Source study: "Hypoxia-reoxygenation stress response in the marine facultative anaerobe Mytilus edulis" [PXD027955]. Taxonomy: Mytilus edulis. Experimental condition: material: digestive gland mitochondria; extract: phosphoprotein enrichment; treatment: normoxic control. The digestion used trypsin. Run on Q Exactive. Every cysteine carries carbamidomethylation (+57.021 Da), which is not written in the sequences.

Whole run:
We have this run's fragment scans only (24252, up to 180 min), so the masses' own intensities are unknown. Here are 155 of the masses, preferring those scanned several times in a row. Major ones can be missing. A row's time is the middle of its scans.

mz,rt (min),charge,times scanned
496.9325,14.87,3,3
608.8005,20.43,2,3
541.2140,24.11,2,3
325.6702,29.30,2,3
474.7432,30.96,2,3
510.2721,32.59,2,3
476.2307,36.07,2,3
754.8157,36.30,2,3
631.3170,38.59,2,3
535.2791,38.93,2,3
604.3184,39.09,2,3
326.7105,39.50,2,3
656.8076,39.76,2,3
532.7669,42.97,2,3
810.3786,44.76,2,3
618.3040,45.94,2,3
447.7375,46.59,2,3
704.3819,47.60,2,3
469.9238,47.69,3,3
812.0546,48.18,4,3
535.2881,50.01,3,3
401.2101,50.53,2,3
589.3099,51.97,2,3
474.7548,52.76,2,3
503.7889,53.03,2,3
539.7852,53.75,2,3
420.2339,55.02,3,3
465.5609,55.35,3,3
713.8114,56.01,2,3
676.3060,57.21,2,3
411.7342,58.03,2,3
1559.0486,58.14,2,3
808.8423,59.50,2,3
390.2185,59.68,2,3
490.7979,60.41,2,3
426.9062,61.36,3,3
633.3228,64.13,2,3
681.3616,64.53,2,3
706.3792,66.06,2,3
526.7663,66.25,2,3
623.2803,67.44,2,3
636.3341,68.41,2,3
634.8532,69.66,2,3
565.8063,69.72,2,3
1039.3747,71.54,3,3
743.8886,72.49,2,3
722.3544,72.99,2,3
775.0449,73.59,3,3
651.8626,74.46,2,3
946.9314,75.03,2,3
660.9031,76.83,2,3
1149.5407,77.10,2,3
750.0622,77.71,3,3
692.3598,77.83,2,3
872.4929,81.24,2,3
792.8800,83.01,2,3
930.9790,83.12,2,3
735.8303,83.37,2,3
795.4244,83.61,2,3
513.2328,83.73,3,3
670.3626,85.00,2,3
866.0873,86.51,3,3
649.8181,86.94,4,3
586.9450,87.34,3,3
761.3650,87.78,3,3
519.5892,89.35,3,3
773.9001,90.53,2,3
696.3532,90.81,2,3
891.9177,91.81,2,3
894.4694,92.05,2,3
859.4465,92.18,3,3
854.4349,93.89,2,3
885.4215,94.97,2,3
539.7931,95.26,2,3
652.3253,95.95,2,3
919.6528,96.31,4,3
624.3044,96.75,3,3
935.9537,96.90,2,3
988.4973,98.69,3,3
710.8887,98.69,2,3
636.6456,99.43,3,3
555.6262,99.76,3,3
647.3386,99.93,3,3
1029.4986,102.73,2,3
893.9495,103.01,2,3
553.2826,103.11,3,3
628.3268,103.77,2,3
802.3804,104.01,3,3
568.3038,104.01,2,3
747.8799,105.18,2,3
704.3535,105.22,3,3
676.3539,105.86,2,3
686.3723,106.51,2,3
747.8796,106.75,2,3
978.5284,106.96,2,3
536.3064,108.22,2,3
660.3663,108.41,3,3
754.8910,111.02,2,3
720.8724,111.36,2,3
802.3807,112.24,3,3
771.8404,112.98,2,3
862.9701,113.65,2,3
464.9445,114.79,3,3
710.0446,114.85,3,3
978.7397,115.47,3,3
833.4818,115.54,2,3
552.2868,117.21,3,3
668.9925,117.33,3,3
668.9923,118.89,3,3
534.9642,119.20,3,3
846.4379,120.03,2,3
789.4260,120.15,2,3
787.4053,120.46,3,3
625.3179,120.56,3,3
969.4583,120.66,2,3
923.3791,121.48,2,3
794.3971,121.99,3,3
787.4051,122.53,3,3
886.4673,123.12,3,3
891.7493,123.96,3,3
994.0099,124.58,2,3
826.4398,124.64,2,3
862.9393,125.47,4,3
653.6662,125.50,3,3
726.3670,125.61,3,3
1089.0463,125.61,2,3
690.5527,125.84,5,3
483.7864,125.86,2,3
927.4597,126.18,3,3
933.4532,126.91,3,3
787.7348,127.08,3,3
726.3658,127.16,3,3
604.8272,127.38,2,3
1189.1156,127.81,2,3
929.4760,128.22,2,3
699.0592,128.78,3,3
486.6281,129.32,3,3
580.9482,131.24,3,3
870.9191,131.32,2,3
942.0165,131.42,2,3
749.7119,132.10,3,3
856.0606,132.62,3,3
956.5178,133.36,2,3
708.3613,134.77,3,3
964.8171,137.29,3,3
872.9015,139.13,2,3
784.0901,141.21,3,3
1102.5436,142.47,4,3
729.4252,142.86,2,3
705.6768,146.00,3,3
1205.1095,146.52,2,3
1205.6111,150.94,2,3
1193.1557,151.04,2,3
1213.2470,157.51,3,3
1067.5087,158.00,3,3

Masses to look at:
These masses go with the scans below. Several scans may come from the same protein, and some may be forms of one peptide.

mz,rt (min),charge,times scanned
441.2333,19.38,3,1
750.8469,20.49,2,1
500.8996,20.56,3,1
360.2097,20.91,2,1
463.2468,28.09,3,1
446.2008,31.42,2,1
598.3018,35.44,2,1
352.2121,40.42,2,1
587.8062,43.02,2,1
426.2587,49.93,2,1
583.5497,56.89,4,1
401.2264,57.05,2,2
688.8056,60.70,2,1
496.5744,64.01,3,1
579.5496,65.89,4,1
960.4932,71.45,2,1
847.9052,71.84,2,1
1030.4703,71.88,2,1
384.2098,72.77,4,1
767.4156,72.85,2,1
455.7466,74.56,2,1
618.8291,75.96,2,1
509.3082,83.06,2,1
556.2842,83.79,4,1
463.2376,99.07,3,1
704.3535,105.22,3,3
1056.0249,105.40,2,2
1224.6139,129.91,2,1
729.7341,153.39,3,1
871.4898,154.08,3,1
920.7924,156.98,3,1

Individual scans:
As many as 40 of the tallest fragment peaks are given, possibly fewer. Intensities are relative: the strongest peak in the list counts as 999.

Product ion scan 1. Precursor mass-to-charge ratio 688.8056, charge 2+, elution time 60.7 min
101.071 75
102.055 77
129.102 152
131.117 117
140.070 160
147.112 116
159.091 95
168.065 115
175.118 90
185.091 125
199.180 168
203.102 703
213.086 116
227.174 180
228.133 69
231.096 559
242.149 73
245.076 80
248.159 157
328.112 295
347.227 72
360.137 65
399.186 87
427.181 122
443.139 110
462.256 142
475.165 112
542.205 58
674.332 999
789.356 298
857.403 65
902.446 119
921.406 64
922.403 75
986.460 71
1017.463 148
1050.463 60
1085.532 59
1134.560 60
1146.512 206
Likeliest peptide: TEEDIDPDDVTK
ID confidence: very high, 99%
From: DBNL (MEDL_67704, A0A8S3VMV7)
Identified fragments: imm E (102.055); y1-18 (129.102); y1 (147.112); a2 (203.102); b2-18 (213.086); b2 (231.096); internal-ED (245.076); y2 (248.159); internal-DPD (328.112); y3 (347.227); b3 (360.137); internal-PDDV (427.181); internal-DPDD (443.139); y4 (462.256); b4 (475.165); y6 (674.332); y7 (789.356); y8 (902.446); y9 (1017.463); y10 (1146.512)

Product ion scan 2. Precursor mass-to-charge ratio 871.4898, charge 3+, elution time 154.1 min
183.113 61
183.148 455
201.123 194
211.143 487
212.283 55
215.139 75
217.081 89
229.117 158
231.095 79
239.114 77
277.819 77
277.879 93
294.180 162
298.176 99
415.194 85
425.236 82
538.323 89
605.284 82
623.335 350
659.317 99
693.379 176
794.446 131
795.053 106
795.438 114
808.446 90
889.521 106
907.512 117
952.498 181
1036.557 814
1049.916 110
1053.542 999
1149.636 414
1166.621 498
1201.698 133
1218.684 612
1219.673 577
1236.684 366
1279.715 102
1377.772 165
Likeliest peptide: DLLTLHTLELSPLITDTITEVFK
ID confidence: very high, 99%
From: Exocyst complex component 8 (MEDL_68704, A0A8S3VSA2)
Identified fragments: internal-PL-28 (183.148); a2 (201.123); internal-PL (211.143); internal-LT (215.139); internal-TD (217.081); b2 (229.117); internal-TE (231.095); internal-HT (239.114); y2 (294.180); internal-LSP (298.176); b4-18 (425.236); b5-18 (538.323); y5 (623.335); b7 (794.446); b8-18 (889.521); b8 (907.512); y8 (952.498); b9 (1036.557); y9 (1053.542); b10 (1149.636); y10 (1166.621); b11-18 (1218.684); b11 (1236.684); y11 (1279.715)

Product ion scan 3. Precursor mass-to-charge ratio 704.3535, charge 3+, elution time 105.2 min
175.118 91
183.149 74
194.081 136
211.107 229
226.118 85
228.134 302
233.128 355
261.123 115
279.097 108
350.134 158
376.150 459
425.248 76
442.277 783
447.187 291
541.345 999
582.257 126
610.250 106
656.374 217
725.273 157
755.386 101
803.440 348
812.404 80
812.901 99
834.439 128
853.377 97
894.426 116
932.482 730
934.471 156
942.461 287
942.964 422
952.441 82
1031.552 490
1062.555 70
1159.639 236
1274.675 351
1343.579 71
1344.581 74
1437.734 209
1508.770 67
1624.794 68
Likeliest peptide: VQPYDAYDKVEFDVPIGR
ID confidence: very high, 99%
From: Complex I-49kD (MEDL_26464, A0A8S3RW55)
Identified fragments: y1 (175.118); b2-17 (211.107); internal-QP (226.118); b2 (228.134); internal-PY-28 (233.128); internal-PY (261.123); internal-YD (279.097); internal-YDA (350.134); internal-PYD (376.150); y4-17 (425.248); y4 (442.277); internal-PYDA (447.187); y5 (541.345); internal-PYDAY (610.250); y6 (656.374); internal-PYDAYD (725.273); y7 (803.440); y14^2+ (812.404); y14^2+ isotope (812.901); y8 (932.482); y16^2+ (942.461); y16^2+ isotope (942.964); y9 (1031.552); y10 (1159.639); y11 (1274.675); y12 (1437.734); y13 (1508.770)

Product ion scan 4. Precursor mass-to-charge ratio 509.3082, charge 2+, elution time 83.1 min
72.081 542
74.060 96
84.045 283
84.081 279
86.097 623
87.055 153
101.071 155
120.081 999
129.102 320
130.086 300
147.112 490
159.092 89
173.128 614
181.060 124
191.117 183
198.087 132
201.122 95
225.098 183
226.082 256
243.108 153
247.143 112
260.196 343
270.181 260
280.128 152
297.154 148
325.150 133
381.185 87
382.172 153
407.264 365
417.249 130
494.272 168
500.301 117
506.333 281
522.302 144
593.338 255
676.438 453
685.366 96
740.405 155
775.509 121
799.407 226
Likeliest peptide: QNVGIVFLK
ID confidence: very high, 99%
From: 60S acidic ribosomal protein P0 (MEDL_26391, A0A8S3RZZ6)
Identified fragments: imm V (72.081); imm Q-17 (84.045); imm K-17 (84.081); imm L/I (86.097); imm N (87.055); a1 (101.071); imm F (120.081); y1-18 (129.102); y1-17 (130.086); y1 (147.112); b2-18 (225.098); b2-17 (226.082); b2 (243.108); internal-VF (247.143); y2 (260.196); internal-VGI (270.181); b3-17 (325.150); b4-18 (381.185); b4-17 (382.172); y3 (407.264); internal-GIVF (417.249); b5-18 (494.272); precursor-18^2+ (500.301); y4 (506.333); b6-18 (593.338); y6 (676.438); b7-18 (740.405); y7 (775.509)

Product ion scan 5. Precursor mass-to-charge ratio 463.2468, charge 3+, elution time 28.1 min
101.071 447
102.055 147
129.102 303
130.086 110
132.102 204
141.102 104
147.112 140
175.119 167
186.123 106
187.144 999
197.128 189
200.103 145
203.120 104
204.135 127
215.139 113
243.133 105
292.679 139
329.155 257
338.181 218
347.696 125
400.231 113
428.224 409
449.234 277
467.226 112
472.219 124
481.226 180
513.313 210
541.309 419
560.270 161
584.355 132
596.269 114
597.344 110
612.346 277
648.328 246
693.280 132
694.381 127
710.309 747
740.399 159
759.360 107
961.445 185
Likeliest peptide: GRDVIAQAQSGTGK
ID confidence: very high, 99%
From: RNA helicase (MEDL_16796, A0A8S3R558)
Identified fragments: imm Q (101.071); y1-18 (129.102); y1-17 (130.086); y1 (147.112); y2-18 (186.123); y2 (204.135); b3 (329.155); a4 (400.231); b4 (428.224); y5 (449.234); a5 (513.313); b5 (541.309); y6-17 (560.270); b6 (612.346); y7 (648.328); b7 (740.399); y8-17 (759.360)

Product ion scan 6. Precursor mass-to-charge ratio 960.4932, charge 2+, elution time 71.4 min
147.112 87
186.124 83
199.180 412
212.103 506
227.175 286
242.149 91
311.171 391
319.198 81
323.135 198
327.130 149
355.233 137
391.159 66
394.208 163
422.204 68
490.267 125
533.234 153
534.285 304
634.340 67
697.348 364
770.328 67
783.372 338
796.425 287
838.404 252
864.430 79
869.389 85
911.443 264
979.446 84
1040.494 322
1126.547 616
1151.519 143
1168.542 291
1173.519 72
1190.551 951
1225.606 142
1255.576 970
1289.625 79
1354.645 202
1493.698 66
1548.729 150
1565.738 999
Likeliest peptide: ILQPNVSQEDVYNTTAK
ID confidence: very high, 99%
From: Kinesin-like protein (MEDL_40370, A0A8S3TA02)
Identified fragments: y1 (147.112); a2 (199.180); internal-PN (212.103); b2 (227.175); internal-LQ (242.149); internal-PNV (311.171); y3 (319.198); b3 (355.233); y5 (534.285); y6 (697.348); y14^2+ (783.372); y15-18^2+ (838.404); y8 (911.443); y9 (1040.494); y10-17 (1151.519); y10 (1168.542); y11 (1255.576); y12 (1354.645); y14 (1565.738)

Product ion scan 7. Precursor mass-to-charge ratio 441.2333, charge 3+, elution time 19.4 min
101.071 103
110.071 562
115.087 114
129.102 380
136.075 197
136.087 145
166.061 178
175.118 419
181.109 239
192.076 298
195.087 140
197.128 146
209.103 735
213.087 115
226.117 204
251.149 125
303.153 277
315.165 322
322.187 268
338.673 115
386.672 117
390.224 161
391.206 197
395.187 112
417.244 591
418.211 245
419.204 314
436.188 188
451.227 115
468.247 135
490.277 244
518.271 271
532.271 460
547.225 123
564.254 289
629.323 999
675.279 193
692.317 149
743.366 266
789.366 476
Likeliest peptide: AHLEKNPDLER
ID confidence: very high, 99%
From: 60S acidic ribosomal protein P0 (MEDL_26391, A0A8S3RZZ6)
Identified fragments: imm H (110.071); y1 (175.118); a2 (181.109); b2 (209.103); internal-PD (213.087); b4^2+ (226.117); internal-HL (251.149); y5^2+ (315.165); b3 (322.187); b6-17^2+ (338.673); y3 (417.244); b4 (451.227); y4 (532.271); y5 (629.323); y6 (743.366)

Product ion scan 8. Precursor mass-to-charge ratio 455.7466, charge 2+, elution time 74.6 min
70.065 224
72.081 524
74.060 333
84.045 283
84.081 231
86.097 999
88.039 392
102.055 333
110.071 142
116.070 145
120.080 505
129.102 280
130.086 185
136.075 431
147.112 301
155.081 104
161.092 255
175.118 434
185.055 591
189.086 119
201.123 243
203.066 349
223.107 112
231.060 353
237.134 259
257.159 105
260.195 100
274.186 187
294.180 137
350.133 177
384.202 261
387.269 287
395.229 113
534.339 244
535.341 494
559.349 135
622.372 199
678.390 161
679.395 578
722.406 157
Likeliest peptide: TSYADILK
ID confidence: very high, 99%
From: Mitochondrial peptide methionine sulfoxide reductase (MEDL_38903, A0A8S3T327)
Identified fragments: a1 (74.060); imm K-17 (84.081); imm L/I (86.097); imm D (88.039); y1-18 (129.102); y1-17 (130.086); imm Y (136.075); y1 (147.112); a2 (161.092); b2 (189.086); y2 (260.195); internal-YAD (350.133); y6 (722.406)

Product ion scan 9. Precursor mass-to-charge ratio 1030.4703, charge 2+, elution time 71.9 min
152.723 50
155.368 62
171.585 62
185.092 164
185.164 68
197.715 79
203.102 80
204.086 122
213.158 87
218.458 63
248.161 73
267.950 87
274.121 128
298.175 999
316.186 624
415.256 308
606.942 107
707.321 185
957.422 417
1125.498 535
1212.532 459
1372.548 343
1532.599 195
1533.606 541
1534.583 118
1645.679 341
Likeliest peptide: TTIVICCSPASYNESETK
ID confidence: very high, 99%
From: Kinesin-like protein (MEDL_40370, A0A8S3TA02)
Identified fragments: b2-18 (185.092); internal-IV-28 (185.164); b2 (203.102); internal-IV (213.158); y2 (248.161); internal-IC (274.121); b3-18 (298.175); b3 (316.186); b4 (415.256); y6 (707.321); y8 (957.422); y10 (1125.498); y11 (1212.532); y12 (1372.548); y13 (1532.599); y14 (1645.679)

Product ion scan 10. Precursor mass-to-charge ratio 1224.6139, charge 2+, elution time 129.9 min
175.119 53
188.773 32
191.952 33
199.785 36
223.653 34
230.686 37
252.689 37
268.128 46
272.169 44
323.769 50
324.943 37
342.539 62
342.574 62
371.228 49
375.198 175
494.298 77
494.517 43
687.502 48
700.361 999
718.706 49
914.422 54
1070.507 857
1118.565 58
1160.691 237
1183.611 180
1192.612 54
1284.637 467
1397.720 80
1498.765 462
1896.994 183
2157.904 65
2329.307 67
Likeliest peptide: YDVSSPSTITITLPGTDPLDAER
ID confidence: high, 90%
From: Transmembrane protein 115 (MEDL_11349, A0A8S3QI62)
Identified fragments: y1 (175.119); y3 (375.198); y6 (700.361); y10 (1070.507); y12 (1284.637); y13 (1397.720); y14 (1498.765); y18 (1896.994)

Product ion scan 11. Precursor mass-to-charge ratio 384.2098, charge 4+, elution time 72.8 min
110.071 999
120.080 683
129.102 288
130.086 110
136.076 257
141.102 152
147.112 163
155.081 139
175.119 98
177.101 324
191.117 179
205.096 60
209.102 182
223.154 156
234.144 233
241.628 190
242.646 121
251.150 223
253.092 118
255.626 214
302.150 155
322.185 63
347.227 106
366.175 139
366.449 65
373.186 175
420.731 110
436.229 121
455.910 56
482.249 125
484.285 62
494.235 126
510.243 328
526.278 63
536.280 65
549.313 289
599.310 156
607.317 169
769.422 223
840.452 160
Likeliest peptide: APGFAHLAGLDHISK
ID confidence: very high, 99%
From: Complex I-49kD (MEDL_26464, A0A8S3RW55)
Identified fragments: imm H (110.071); imm F (120.080); y1-18 (129.102); y1-17 (130.086); a2 (141.102); y1 (147.112); internal-PG (155.081); internal-GF-28 (177.101); internal-GF (205.096); internal-AH (209.102); internal-HL-28 (223.154); y2 (234.144); y4^2+ (242.646); internal-HL (251.150); internal-DH (253.092); internal-PGF (302.150); internal-AHL (322.185); y3 (347.227); internal-LDH (366.175); y14^4+ (366.449); b4 (373.186); y8^2+ (420.731); y13^3+ (455.910); y4 (484.285); internal-PGFAH (510.243); y5 (599.310); y7 (769.422); y8 (840.452)

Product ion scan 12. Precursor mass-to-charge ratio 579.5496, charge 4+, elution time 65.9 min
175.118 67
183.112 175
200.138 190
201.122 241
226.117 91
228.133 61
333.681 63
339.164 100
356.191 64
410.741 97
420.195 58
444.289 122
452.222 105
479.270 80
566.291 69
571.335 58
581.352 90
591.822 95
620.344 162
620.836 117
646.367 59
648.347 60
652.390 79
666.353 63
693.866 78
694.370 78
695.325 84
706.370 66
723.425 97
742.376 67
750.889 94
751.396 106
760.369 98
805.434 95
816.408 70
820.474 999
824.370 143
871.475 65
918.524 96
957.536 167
Likeliest peptide: QVQNITMNFGPQHPAAHGVLR
ID confidence: very high, 99%
From: Complex I-49kD (MEDL_26464, A0A8S3RW55)
Identified fragments: y1 (175.118); a2 (200.138); internal-PQ (226.117); b2 (228.133); b3-17 (339.164); b3 (356.191); y8^2+ (410.741); internal-GPQH (420.195); y4 (444.289); b4-18 (452.222); y9^2+ (479.270); b5-17 (566.291); y5 (581.352); y11^2+ (591.822); y12^2+ (620.344); y6 (652.390); b6-18 (666.353); y13^2+ (693.866); y13^2+ isotope (694.370); y7 (723.425); y14-17^2+ (742.376); y14^2+ (750.889); y14^2+ isotope (751.396); y15^2+ (816.408); y8 (820.474); y9 (957.536)

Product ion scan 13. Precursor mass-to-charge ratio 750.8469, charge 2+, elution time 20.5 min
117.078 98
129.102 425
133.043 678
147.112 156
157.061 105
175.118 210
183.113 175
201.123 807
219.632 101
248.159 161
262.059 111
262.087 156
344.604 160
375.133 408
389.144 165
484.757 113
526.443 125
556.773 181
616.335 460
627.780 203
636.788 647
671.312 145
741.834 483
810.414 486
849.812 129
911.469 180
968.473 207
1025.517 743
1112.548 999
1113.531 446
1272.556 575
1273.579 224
Likeliest peptide: EVCSGGTGHNEVVR
ID confidence: very high, 99%
From: Mitochondrial peptide methionine sulfoxide reductase (MEDL_38903, A0A8S3T327)
Identified fragments: imm C(cam) (133.043); y1 (175.118); a2 (201.123); b3 (389.144); y9^2+ (484.757); y11^2+ (556.773); y5 (616.335); y12-18^2+ (627.780); y12^2+ (636.788); precursor-18^2+ (741.834); y7 (810.414); y8 (911.469); y9 (968.473); y10 (1025.517); y11 (1112.548); y12 (1272.556)

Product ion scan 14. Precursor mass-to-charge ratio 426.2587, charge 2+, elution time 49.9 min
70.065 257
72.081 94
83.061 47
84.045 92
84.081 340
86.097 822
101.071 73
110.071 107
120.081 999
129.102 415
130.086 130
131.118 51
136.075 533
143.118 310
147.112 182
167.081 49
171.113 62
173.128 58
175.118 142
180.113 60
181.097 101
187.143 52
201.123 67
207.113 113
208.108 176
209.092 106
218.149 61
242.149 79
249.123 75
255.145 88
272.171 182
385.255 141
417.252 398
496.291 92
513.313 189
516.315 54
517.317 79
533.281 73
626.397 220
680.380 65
Likeliest peptide: QPIQLPR
ID confidence: very high, 99%
From: DBNL (MEDL_67704, A0A8S3VMV7)
Identified fragments: imm P (70.065); imm Q-17 (84.045); imm L/I (86.097); a1 (101.071); y1 (175.118); b2-18 (208.108); b2-17 (209.092); y2-17 (255.145); y2 (272.171); y3 (385.255); precursor-18^2+ (417.252); y4-17 (496.291); y4 (513.313); y5 (626.397)

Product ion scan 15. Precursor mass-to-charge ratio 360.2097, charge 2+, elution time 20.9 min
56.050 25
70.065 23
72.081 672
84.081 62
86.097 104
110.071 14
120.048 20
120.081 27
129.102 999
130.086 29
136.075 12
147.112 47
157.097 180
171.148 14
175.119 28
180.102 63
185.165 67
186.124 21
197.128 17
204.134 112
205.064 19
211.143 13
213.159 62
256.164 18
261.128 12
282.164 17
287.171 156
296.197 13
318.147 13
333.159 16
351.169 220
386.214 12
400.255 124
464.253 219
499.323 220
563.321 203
Likeliest peptide: GVVLM(+15.99)GK
ID confidence: very high, 99%
From: 60S acidic ribosomal protein P0 (MEDL_26391, A0A8S3RZZ6)
Identified fragments: imm V (72.081); imm K-17 (84.081); imm L/I (86.097); a2 (129.102); y1-17 (130.086); y1 (147.112); b2 (157.097); internal-VL-28 (185.165); y2-18 (186.124); y2 (204.134); internal-M(+15.99)G (205.064); internal-VL (213.159); b3 (256.164); internal-LM(+15.99) (261.128); y5^2+ (282.164); y3-64 (287.171); internal-LM(+15.99)G (318.147); y3-18 (333.159); y3 (351.169); y4-64 (400.255); y4 (464.253); y5-64 (499.323); y5 (563.321)

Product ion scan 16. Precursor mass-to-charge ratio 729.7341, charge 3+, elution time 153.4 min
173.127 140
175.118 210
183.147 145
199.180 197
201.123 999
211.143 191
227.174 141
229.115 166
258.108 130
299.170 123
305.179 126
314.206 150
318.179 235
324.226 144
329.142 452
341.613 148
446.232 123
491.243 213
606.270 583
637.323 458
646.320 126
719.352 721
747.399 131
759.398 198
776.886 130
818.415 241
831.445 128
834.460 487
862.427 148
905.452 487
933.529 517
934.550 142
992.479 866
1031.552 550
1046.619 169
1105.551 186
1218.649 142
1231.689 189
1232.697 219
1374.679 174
Likeliest peptide: AEQLGFLPIILSSVLDGEASK
ID confidence: very high, 99%
From: Gck (MEDL_62186, A0A8S3V1R3)
Identified fragments: internal-GEA (258.108); internal-QLG (299.170); y3 (305.179); internal-ILS (314.206); internal-LGF (318.179); internal-LPI (324.226); b3 (329.142); y5 (491.243); y6 (606.270); b6 (646.320); y7 (719.352); b7 (759.398); y8 (818.415); y9 (905.452); y10 (992.479); y11 (1105.551); y12 (1218.649)

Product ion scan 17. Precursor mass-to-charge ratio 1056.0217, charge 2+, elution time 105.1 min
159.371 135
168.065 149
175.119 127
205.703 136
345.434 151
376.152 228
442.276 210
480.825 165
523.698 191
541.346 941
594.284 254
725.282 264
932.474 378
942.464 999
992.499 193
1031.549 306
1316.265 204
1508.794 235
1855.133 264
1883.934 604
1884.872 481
Same neutral mass as scan 3, in a different charge state and at about the same time. Shared peaks include scan 3's y1, y4, y5, y8, y9, y13 and y16^2+.
Likeliest peptide: VQPYDAYDKVEFDVPIGR
ID confidence: high, 90%
From: Complex I-49kD (MEDL_26464, A0A8S3RW55)
Identified fragments: y1 (175.119); internal-PYD (376.152); y4 (442.276); y5 (541.346); internal-PYDAYD (725.282); y8 (932.474); y16^2+ (942.464); y9 (1031.549); y13 (1508.794); y16 (1883.934)

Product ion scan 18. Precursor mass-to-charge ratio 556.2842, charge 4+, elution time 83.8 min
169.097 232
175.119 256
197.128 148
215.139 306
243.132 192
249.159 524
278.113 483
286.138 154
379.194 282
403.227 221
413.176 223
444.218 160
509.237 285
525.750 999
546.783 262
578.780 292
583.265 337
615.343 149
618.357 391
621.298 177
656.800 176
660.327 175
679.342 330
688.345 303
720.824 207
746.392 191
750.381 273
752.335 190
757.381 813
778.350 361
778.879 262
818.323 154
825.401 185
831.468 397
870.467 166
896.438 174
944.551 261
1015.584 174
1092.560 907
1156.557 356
Likeliest peptide: IYGGYIGDVKPVAHMIGEM(+15.99)R
ID confidence: low, 55%
Close rivals: IYGGYIGDVKPVAHM(+15.99)IGEMR [very low, 5%]; another sequence or form [low, 40%]
From: THD domain-containing protein (MEDL_58070, A0A8S3UIX5), if the peptide is right
Identified fragments, assuming the first: y1 (175.119); a2 (249.159); y4-64 (444.218); y10-64^2+ (546.783); y10^2+ (578.780); y5 (621.298); y6-64 (688.345); y6 (752.335); y7-64 (825.401); y8-64 (896.438); y10-64 (1092.560); y10 (1156.557)

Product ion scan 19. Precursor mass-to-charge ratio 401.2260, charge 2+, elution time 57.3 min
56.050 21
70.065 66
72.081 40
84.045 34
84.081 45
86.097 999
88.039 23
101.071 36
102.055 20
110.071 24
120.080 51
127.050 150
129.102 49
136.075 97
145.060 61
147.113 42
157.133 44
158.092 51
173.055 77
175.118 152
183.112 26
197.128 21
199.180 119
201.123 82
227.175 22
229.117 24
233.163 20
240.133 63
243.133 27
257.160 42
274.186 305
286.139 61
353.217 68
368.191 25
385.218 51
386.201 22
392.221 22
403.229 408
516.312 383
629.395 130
Likeliest peptide: GDLIEVR
ID confidence: very high, 99%
From: 60S acidic ribosomal protein P0 (MEDL_26391, A0A8S3RZZ6)
Identified fragments: imm V (72.081); imm E-18 (84.045); imm L/I (86.097); imm D (88.039); imm E (102.055); a2 (145.060); y1-17 (158.092); b2 (173.055); y1 (175.118); internal-LI-28 (199.180); internal-DL-28 (201.123); internal-LI (227.175); internal-DL (229.117); internal-IE (243.133); y2-17 (257.160); y2 (274.186); b3 (286.139); y3-18 (385.218); y3-17 (386.201); precursor-18^2+ (392.221); y3 (403.229); y4 (516.312); y5 (629.395)

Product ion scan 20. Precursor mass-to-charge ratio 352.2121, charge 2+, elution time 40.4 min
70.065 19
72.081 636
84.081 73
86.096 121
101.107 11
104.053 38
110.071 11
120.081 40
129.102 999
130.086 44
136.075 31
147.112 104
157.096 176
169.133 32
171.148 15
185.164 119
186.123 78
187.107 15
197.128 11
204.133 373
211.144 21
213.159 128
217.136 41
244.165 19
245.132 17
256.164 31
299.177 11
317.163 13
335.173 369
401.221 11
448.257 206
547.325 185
Against scan 15, the neutral mass is about 16.00 Da lighter. Shared peaks include scan 15's b2, b3, y1 and y2. Moved by the same mass: scan 15's y3 to 335.173, y4 to 448.257, y5 to 547.325.
Likeliest peptide: GVVLMGK
ID confidence: very high, 99%
From: 60S acidic ribosomal protein P0 (MEDL_26391, A0A8S3RZZ6)
Identified fragments: imm V (72.081); imm K-17 (84.081); imm L/I (86.096); imm K (101.107); imm M (104.053); a2 (129.102); y1-17 (130.086); y1 (147.112); b2 (157.096); internal-VL-28 (185.164); y2-18 (186.123); y2-17 (187.107); y2 (204.133); internal-VL (213.159); internal-LM-28 (217.136); internal-LM (245.132); b3 (256.164); y3-18 (317.163); y3 (335.173); internal-VLMG (401.221); y4 (448.257); y5 (547.325)

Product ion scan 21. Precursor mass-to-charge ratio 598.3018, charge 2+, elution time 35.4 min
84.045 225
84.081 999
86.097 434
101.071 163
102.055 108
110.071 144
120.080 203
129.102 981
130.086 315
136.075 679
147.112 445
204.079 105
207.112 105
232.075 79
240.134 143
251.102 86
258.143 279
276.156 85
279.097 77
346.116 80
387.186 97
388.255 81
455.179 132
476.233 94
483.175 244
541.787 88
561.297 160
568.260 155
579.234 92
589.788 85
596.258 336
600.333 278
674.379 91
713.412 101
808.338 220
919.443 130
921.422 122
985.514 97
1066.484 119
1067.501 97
Likeliest peptide: CANHLPDIQK
ID confidence: high, 90%
From: DBNL (MEDL_67704, A0A8S3VMV7)
Identified fragments: imm Q-17 (84.045); imm K-17 (84.081); imm L/I (86.097); imm Q (101.071); imm H (110.071); y1-18 (129.102); y1-17 (130.086); y1 (147.112); a2 (204.079); b2 (232.075); y2-17 (258.143); b3 (346.116); y3 (388.255); a4 (455.179); b4 (483.175); a5 (568.260); b5-17 (579.234); precursor-17^2+ (589.788); b5 (596.258); y5 (600.333); y6 (713.412); b7 (808.338); b8 (921.422)

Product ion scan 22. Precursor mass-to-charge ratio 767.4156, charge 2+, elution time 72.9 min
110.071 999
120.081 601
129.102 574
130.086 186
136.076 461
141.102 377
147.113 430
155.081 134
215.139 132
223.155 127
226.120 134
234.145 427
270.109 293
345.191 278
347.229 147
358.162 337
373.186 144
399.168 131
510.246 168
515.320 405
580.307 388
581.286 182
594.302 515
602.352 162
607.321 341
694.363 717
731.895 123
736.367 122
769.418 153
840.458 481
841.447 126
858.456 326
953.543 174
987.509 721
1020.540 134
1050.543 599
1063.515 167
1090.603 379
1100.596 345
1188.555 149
The same neutral mass as scan 11, in a different charge state and at about the same time. Shared peaks include that scan's b4, y1, y2, y3, y7 and y8.
Likeliest peptide: APGFAHLAGLDHISK
ID confidence: very high, 99%
From: Complex I-49kD (MEDL_26464, A0A8S3RW55)
Identified fragments: imm H (110.071); imm F (120.081); y1-18 (129.102); y1-17 (130.086); a2 (141.102); y1 (147.113); internal-PG (155.081); b3 (226.120); y2 (234.145); a4 (345.191); y3 (347.229); b4 (373.186); internal-PGFAH (510.246); b6 (581.286); b12^2+ (594.302); b7 (694.363); y14^2+ (731.895); y7 (769.418); y8 (840.458); y9 (953.543); b11 (1050.543); y10 (1090.603)

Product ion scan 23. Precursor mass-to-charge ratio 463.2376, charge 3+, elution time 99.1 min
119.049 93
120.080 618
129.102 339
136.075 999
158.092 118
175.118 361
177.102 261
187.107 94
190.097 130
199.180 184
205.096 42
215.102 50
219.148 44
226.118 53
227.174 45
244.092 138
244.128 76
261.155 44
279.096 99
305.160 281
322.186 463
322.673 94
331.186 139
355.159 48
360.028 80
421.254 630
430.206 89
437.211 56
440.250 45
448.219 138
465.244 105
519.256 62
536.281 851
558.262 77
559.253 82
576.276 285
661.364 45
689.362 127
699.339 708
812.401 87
Likeliest peptide: GFKDQIYDVFR
ID confidence: very high, 99%
From: RNA helicase (MEDL_16796, A0A8S3R558)
Identified fragments: imm F (120.080); imm Y (136.075); y1-17 (158.092); y1 (175.118); a2 (177.102); internal-DV-28 (187.107); b2 (205.096); internal-DV (215.102); internal-DQ (244.092); internal-KD (244.128); internal-YD (279.096); y2-17 (305.160); y2 (322.186); y3 (421.254); b4-18 (430.206); b4 (448.219); y4-17 (519.256); y4 (536.281); b5-18 (558.262); b5-17 (559.253); b5 (576.276); a6 (661.364); b6 (689.362); y5 (699.339)

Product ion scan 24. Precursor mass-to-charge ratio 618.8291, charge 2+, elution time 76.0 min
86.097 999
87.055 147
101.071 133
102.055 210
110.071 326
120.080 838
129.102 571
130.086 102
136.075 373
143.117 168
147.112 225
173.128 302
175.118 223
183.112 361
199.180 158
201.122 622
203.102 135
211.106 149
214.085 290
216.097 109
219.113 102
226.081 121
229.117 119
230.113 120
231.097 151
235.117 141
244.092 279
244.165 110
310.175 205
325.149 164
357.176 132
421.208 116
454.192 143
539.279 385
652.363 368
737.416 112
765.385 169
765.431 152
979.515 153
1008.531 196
Likeliest peptide: EVNELLTQYK
ID confidence: high, 95%
From: Signal recognition particle 54 kDa protein (MEDL_40520, A0A8S3TAC4)
Identified fragments: imm L/I (86.097); imm N (87.055); imm Q (101.071); a1 (102.055); y1-18 (129.102); y1-17 (130.086); imm Y (136.075); y1 (147.112); a2 (201.122); b2-18 (211.106); internal-NE-28 (216.097); internal-NE-18 (226.081); b2 (229.117); internal-TQ (230.113); internal-NE (244.092); y2 (310.175); b3-18 (325.149); internal-NEL (357.176); y3-17 (421.208); b4-18 (454.192); y4 (539.279); y5 (652.363); y8 (1008.531)

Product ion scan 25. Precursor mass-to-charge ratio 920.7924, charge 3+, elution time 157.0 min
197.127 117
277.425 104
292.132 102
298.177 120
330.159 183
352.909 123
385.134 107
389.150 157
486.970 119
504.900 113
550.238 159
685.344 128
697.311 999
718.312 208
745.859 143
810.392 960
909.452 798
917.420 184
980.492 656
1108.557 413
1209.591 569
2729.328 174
Likeliest peptide: LDTLCDLYETLTITQAVIFCNTR
ID confidence: high, 90%
From: RNA helicase (MEDL_16796, A0A8S3R558)
Identified fragments: internal-LCD (389.150); y4 (550.238); y5 (697.311); b6 (718.312); y6 (810.392); y7 (909.452); y8 (980.492); y9 (1108.557); y10 (1209.591)

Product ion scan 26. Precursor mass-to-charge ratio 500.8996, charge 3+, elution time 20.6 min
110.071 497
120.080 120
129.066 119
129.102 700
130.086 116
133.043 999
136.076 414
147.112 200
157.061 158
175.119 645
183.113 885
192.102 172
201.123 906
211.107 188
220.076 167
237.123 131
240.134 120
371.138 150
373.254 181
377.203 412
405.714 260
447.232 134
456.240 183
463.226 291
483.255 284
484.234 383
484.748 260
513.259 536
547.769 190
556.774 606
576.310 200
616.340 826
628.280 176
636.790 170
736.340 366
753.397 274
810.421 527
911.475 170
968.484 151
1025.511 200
The same neutral mass as scan 13, in a different charge state and at about the same time. Shared peaks include scan 13's y5, y7, y8, y9, y9^2+, y10, y11^2+ and y12^2+.
Likeliest peptide: EVCSGGTGHNEVVR
ID confidence: very high, 99%
From: Mitochondrial peptide methionine sulfoxide reductase (MEDL_38903, A0A8S3T327)
Identified fragments: imm H (110.071); imm C(cam) (133.043); y1 (175.119); a2 (201.123); b2-18 (211.107); b3-18 (371.138); y3 (373.254); y6^2+ (377.203); y7^2+ (405.714); y8-18^2+ (447.232); y8^2+ (456.240); y9^2+ (484.748); y10^2+ (513.259); y11-18^2+ (547.769); y11^2+ (556.774); y5 (616.340); y12-17^2+ (628.280); y12^2+ (636.790); y6 (753.397); y7 (810.421); y8 (911.475); y9 (968.484); y10 (1025.511)

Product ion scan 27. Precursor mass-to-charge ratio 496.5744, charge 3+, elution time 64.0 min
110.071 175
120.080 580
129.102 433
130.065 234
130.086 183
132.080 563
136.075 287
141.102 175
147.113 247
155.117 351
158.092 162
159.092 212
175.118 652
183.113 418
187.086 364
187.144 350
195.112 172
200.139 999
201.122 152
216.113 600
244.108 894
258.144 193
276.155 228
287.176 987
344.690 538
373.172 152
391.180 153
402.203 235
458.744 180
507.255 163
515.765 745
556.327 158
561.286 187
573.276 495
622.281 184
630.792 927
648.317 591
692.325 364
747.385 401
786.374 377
Likeliest peptide: NLDDNIDDERLR
ID confidence: very high, 99%
From: Polyadenylate-binding protein (MEDL_46622, A0A8S3TYX2)
Identified fragments: y1-17 (158.092); y1 (175.118); a2 (200.139); y4^2+ (287.176); y5^2+ (344.690); y6^2+ (402.203); y7^2+ (458.744); y8-17^2+ (507.255); y8^2+ (515.765); y9^2+ (573.276); y10-17^2+ (622.281); y10^2+ (630.792); y6-17 (786.374)

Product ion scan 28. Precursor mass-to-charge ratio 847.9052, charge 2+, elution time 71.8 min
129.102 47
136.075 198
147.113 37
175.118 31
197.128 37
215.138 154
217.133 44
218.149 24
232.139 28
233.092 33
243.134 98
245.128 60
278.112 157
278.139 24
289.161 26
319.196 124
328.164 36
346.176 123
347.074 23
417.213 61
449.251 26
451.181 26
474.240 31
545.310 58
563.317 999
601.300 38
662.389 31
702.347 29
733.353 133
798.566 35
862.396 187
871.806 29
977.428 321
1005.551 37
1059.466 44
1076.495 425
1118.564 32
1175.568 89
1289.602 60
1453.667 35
Likeliest peptide: ELYNVVDEGNTTQGR
ID confidence: very high, 99%
From: NAD-dependent epimerase/dehydratase domain-containing protein (MEDL_16944, A0A8S3R3C0)
Identified fragments: imm Y (136.075); y1 (175.118); a2 (215.138); y2 (232.139); b2 (243.134); internal-YN (278.112); b5-18 (601.300); y7 (733.353); y8 (862.396); y9 (977.428); y10-17 (1059.466); y10 (1076.495); y11 (1175.568); y12 (1289.602)

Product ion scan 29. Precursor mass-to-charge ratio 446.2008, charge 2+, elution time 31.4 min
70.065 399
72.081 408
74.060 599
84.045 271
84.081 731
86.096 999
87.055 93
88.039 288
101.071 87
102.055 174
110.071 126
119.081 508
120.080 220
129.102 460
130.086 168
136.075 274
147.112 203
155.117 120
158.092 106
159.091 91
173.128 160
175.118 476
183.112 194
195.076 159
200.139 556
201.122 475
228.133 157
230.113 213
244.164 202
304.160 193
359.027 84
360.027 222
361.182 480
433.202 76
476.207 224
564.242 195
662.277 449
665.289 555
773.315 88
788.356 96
Likeliest peptide: TQWDGER
ID confidence: very high, 99%
From: Kinesin-like protein (MEDL_40370, A0A8S3TA02)
Identified fragments: a1 (74.060); imm E-18 (84.045); imm D (88.039); imm Q (101.071); imm E (102.055); y1-17 (158.092); imm W (159.091); y1 (175.118); b2 (230.113); y2 (304.160); y3 (361.182); y4 (476.207); y6-17 (773.315)

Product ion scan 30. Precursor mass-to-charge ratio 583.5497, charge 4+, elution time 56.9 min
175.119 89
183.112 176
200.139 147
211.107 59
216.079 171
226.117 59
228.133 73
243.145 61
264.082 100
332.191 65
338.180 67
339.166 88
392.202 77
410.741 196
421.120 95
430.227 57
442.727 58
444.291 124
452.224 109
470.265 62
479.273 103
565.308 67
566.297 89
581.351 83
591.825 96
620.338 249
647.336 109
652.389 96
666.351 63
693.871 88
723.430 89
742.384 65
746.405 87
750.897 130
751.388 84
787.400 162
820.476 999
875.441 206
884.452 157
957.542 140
Relative to scan 12, this peptide measures about 16.00 Da heavier. Shared peaks include scan 12's y8, y8^2+, y9, y9^2+, y11^2+, y12^2+, y13^2+ and y14^2+.
Likeliest peptide: QVQNITM(+15.99)NFGPQHPAAHGVLR
ID confidence: very high, 99%
From: Complex I-49kD (MEDL_26464, A0A8S3RW55)
Identified fragments: y1 (175.119); a2 (200.139); b2-17 (211.107); internal-PQ (226.117); b2 (228.133); b3-18 (338.180); b3-17 (339.166); y8^2+ (410.741); y4 (444.291); b4-18 (452.224); y9^2+ (479.273); b5-18 (565.308); b5-17 (566.297); y5 (581.351); y11^2+ (591.825); y12^2+ (620.338); y6 (652.389); b6-18 (666.351); y13^2+ (693.871); y7 (723.430); y14-17^2+ (742.384); y14^2+ (750.897); y8 (820.476); y9 (957.542)
Looks chimeric with: CMEVSLDGQK (2+, m/z 583.76): y3 (332.191); b3 (421.120); y6 (647.336); y7 (746.405); y8 (875.441)

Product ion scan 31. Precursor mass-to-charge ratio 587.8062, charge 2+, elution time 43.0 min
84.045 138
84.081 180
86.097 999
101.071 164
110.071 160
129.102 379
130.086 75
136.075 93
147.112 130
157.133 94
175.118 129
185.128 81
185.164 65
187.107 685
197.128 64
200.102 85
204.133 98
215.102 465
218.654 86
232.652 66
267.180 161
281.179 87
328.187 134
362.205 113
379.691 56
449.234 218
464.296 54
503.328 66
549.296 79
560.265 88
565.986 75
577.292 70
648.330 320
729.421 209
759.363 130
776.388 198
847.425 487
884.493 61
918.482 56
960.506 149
Relative to scan 5, this peptide measures about 213.12 Da lighter. The peaks in common include scan 5's y1, y2, y5 and y7. Moved by the same mass: scan 5's b4 to 215.102 (b2 here), b5 to 328.187 (b3 here).
Likeliest peptide: DVIAQAQSGTGK
ID confidence: very high, 99%
From: RNA helicase (MEDL_16796, A0A8S3R558)
Identified fragments: imm Q-17 (84.045); imm K-17 (84.081); imm L/I (86.097); imm Q (101.071); y1-18 (129.102); y1-17 (130.086); y1 (147.112); internal-IA-28 (157.133); internal-IA (185.128); a2 (187.107); internal-AQ (200.102); y2 (204.133); b2 (215.102); b3 (328.187); y4 (362.205); y8-18^2+ (379.691); y5 (449.234); y6-17 (560.265); y6 (577.292); y7 (648.330); y8-17 (759.363); y8 (776.388); y9 (847.425); y10 (960.506)

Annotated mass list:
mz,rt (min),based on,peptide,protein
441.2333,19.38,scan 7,AHLEKNPDLER,60S acidic ribosomal protein P0 (A0A8S3RZZ6)
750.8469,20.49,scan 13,EVCSGGTGHNEVVR,Mitochondrial peptide methionine sulfoxide reductase (A0A8S3T327)
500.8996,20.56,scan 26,EVCSGGTGHNEVVR,Mitochondrial peptide methionine sulfoxide reductase (A0A8S3T327)
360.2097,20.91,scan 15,GVVLM(+15.99)GK,60S acidic ribosomal protein P0 (A0A8S3RZZ6)
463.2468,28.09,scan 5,GRDVIAQAQSGTGK,RNA helicase (A0A8S3R558)
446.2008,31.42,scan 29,TQWDGER,Kinesin-like protein (A0A8S3TA02)
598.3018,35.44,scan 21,CANHLPDIQK,DBNL (A0A8S3VMV7)
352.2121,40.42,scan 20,GVVLMGK,60S acidic ribosomal protein P0 (A0A8S3RZZ6)
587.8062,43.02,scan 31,DVIAQAQSGTGK,RNA helicase (A0A8S3R558)
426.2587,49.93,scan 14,QPIQLPR,DBNL (A0A8S3VMV7)
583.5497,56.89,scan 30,QVQNITM(+15.99)NFGPQHPAAHGVLR,Complex I-49kD (A0A8S3RW55)
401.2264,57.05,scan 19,GDLIEVR,60S acidic ribosomal protein P0 (A0A8S3RZZ6)
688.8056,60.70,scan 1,TEEDIDPDDVTK,DBNL (A0A8S3VMV7)
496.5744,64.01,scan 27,NLDDNIDDERLR,Polyadenylate-binding protein (A0A8S3TYX2)
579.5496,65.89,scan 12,QVQNITMNFGPQHPAAHGVLR,Complex I-49kD (A0A8S3RW55)
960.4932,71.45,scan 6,ILQPNVSQEDVYNTTAK,Kinesin-like protein (A0A8S3TA02)
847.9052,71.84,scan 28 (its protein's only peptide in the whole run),ELYNVVDEGNTTQGR,NAD-dependent epimerase/dehydratase domain-containing protein (A0A8S3R3C0) (rests on one peptide)
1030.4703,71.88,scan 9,TTIVICCSPASYNESETK,Kinesin-like protein (A0A8S3TA02)
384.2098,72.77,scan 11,APGFAHLAGLDHISK,Complex I-49kD (A0A8S3RW55)
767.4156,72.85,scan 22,APGFAHLAGLDHISK,Complex I-49kD (A0A8S3RW55)
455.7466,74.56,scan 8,TSYADILK,Mitochondrial peptide methionine sulfoxide reductase (A0A8S3T327)
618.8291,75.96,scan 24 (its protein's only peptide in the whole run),EVNELLTQYK,Signal recognition particle 54 kDa protein (A0A8S3TAC4) (rests on one peptide)
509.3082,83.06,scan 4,QNVGIVFLK,60S acidic ribosomal protein P0 (A0A8S3RZZ6)
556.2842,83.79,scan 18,IYGGYIGDVKPVAHMIGEM(+15.99)R (uncertain),"THD domain-containing protein (A0A8S3UIX5), if the peptide is right"
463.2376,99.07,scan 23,GFKDQIYDVFR,RNA helicase (A0A8S3R558)
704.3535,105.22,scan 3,VQPYDAYDKVEFDVPIGR,Complex I-49kD (A0A8S3RW55)
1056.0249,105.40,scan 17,VQPYDAYDKVEFDVPIGR,Complex I-49kD (A0A8S3RW55)
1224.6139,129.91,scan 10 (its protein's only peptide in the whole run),YDVSSPSTITITLPGTDPLDAER,Transmembrane protein 115 (A0A8S3QI62) (rests on one peptide)
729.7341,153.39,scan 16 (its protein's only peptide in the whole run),AEQLGFLPIILSSVLDGEASK,Gck (A0A8S3V1R3) (rests on one peptide)
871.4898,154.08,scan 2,DLLTLHTLELSPLITDTITEVFK,Exocyst complex component 8 (A0A8S3VSA2)
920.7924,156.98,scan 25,LDTLCDLYETLTITQAVIFCNTR,RNA helicase (A0A8S3R558)

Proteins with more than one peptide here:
- Scans 1, 14 and 21: 3 peptides of DBNL (MEDL_67704, A0A8S3VMV7). These scans cover residues 130-139, 152-163 and 350-356 of its 548 residues.
- Scans 3, 11, 12, 17, 22 and 30: 3 peptides of Complex I-49kD (MEDL_26464, A0A8S3RW55). These scans cover residues 9-29, 230-247 and 351-365 of its 388 residues.
- Scans 4, 7, 15, 19 and 20: 4 peptides of 60S acidic ribosomal protein P0 (MEDL_26391, A0A8S3RZZ6). These scans cover residues 51-57, 67-77 and 84-99 of its 315 residues.
- Scans 5, 23, 25 and 31: 4 peptides of RNA helicase (MEDL_16796, A0A8S3R558). These scans cover residues 171-184, 292-302 and 376-398 of its 481 residues.
- Scans 6, 9 and 29: 3 peptides of Kinesin-like protein (MEDL_40370, A0A8S3TA02). These scans cover residues 64-80, 310-327 and 431-437 of its 981 residues.
- Scans 8, 13 and 26: 2 peptides of Mitochondrial peptide methionine sulfoxide reductase (MEDL_38903, A0A8S3T327). These scans cover residues 132-145 and 153-160 of its 269 residues.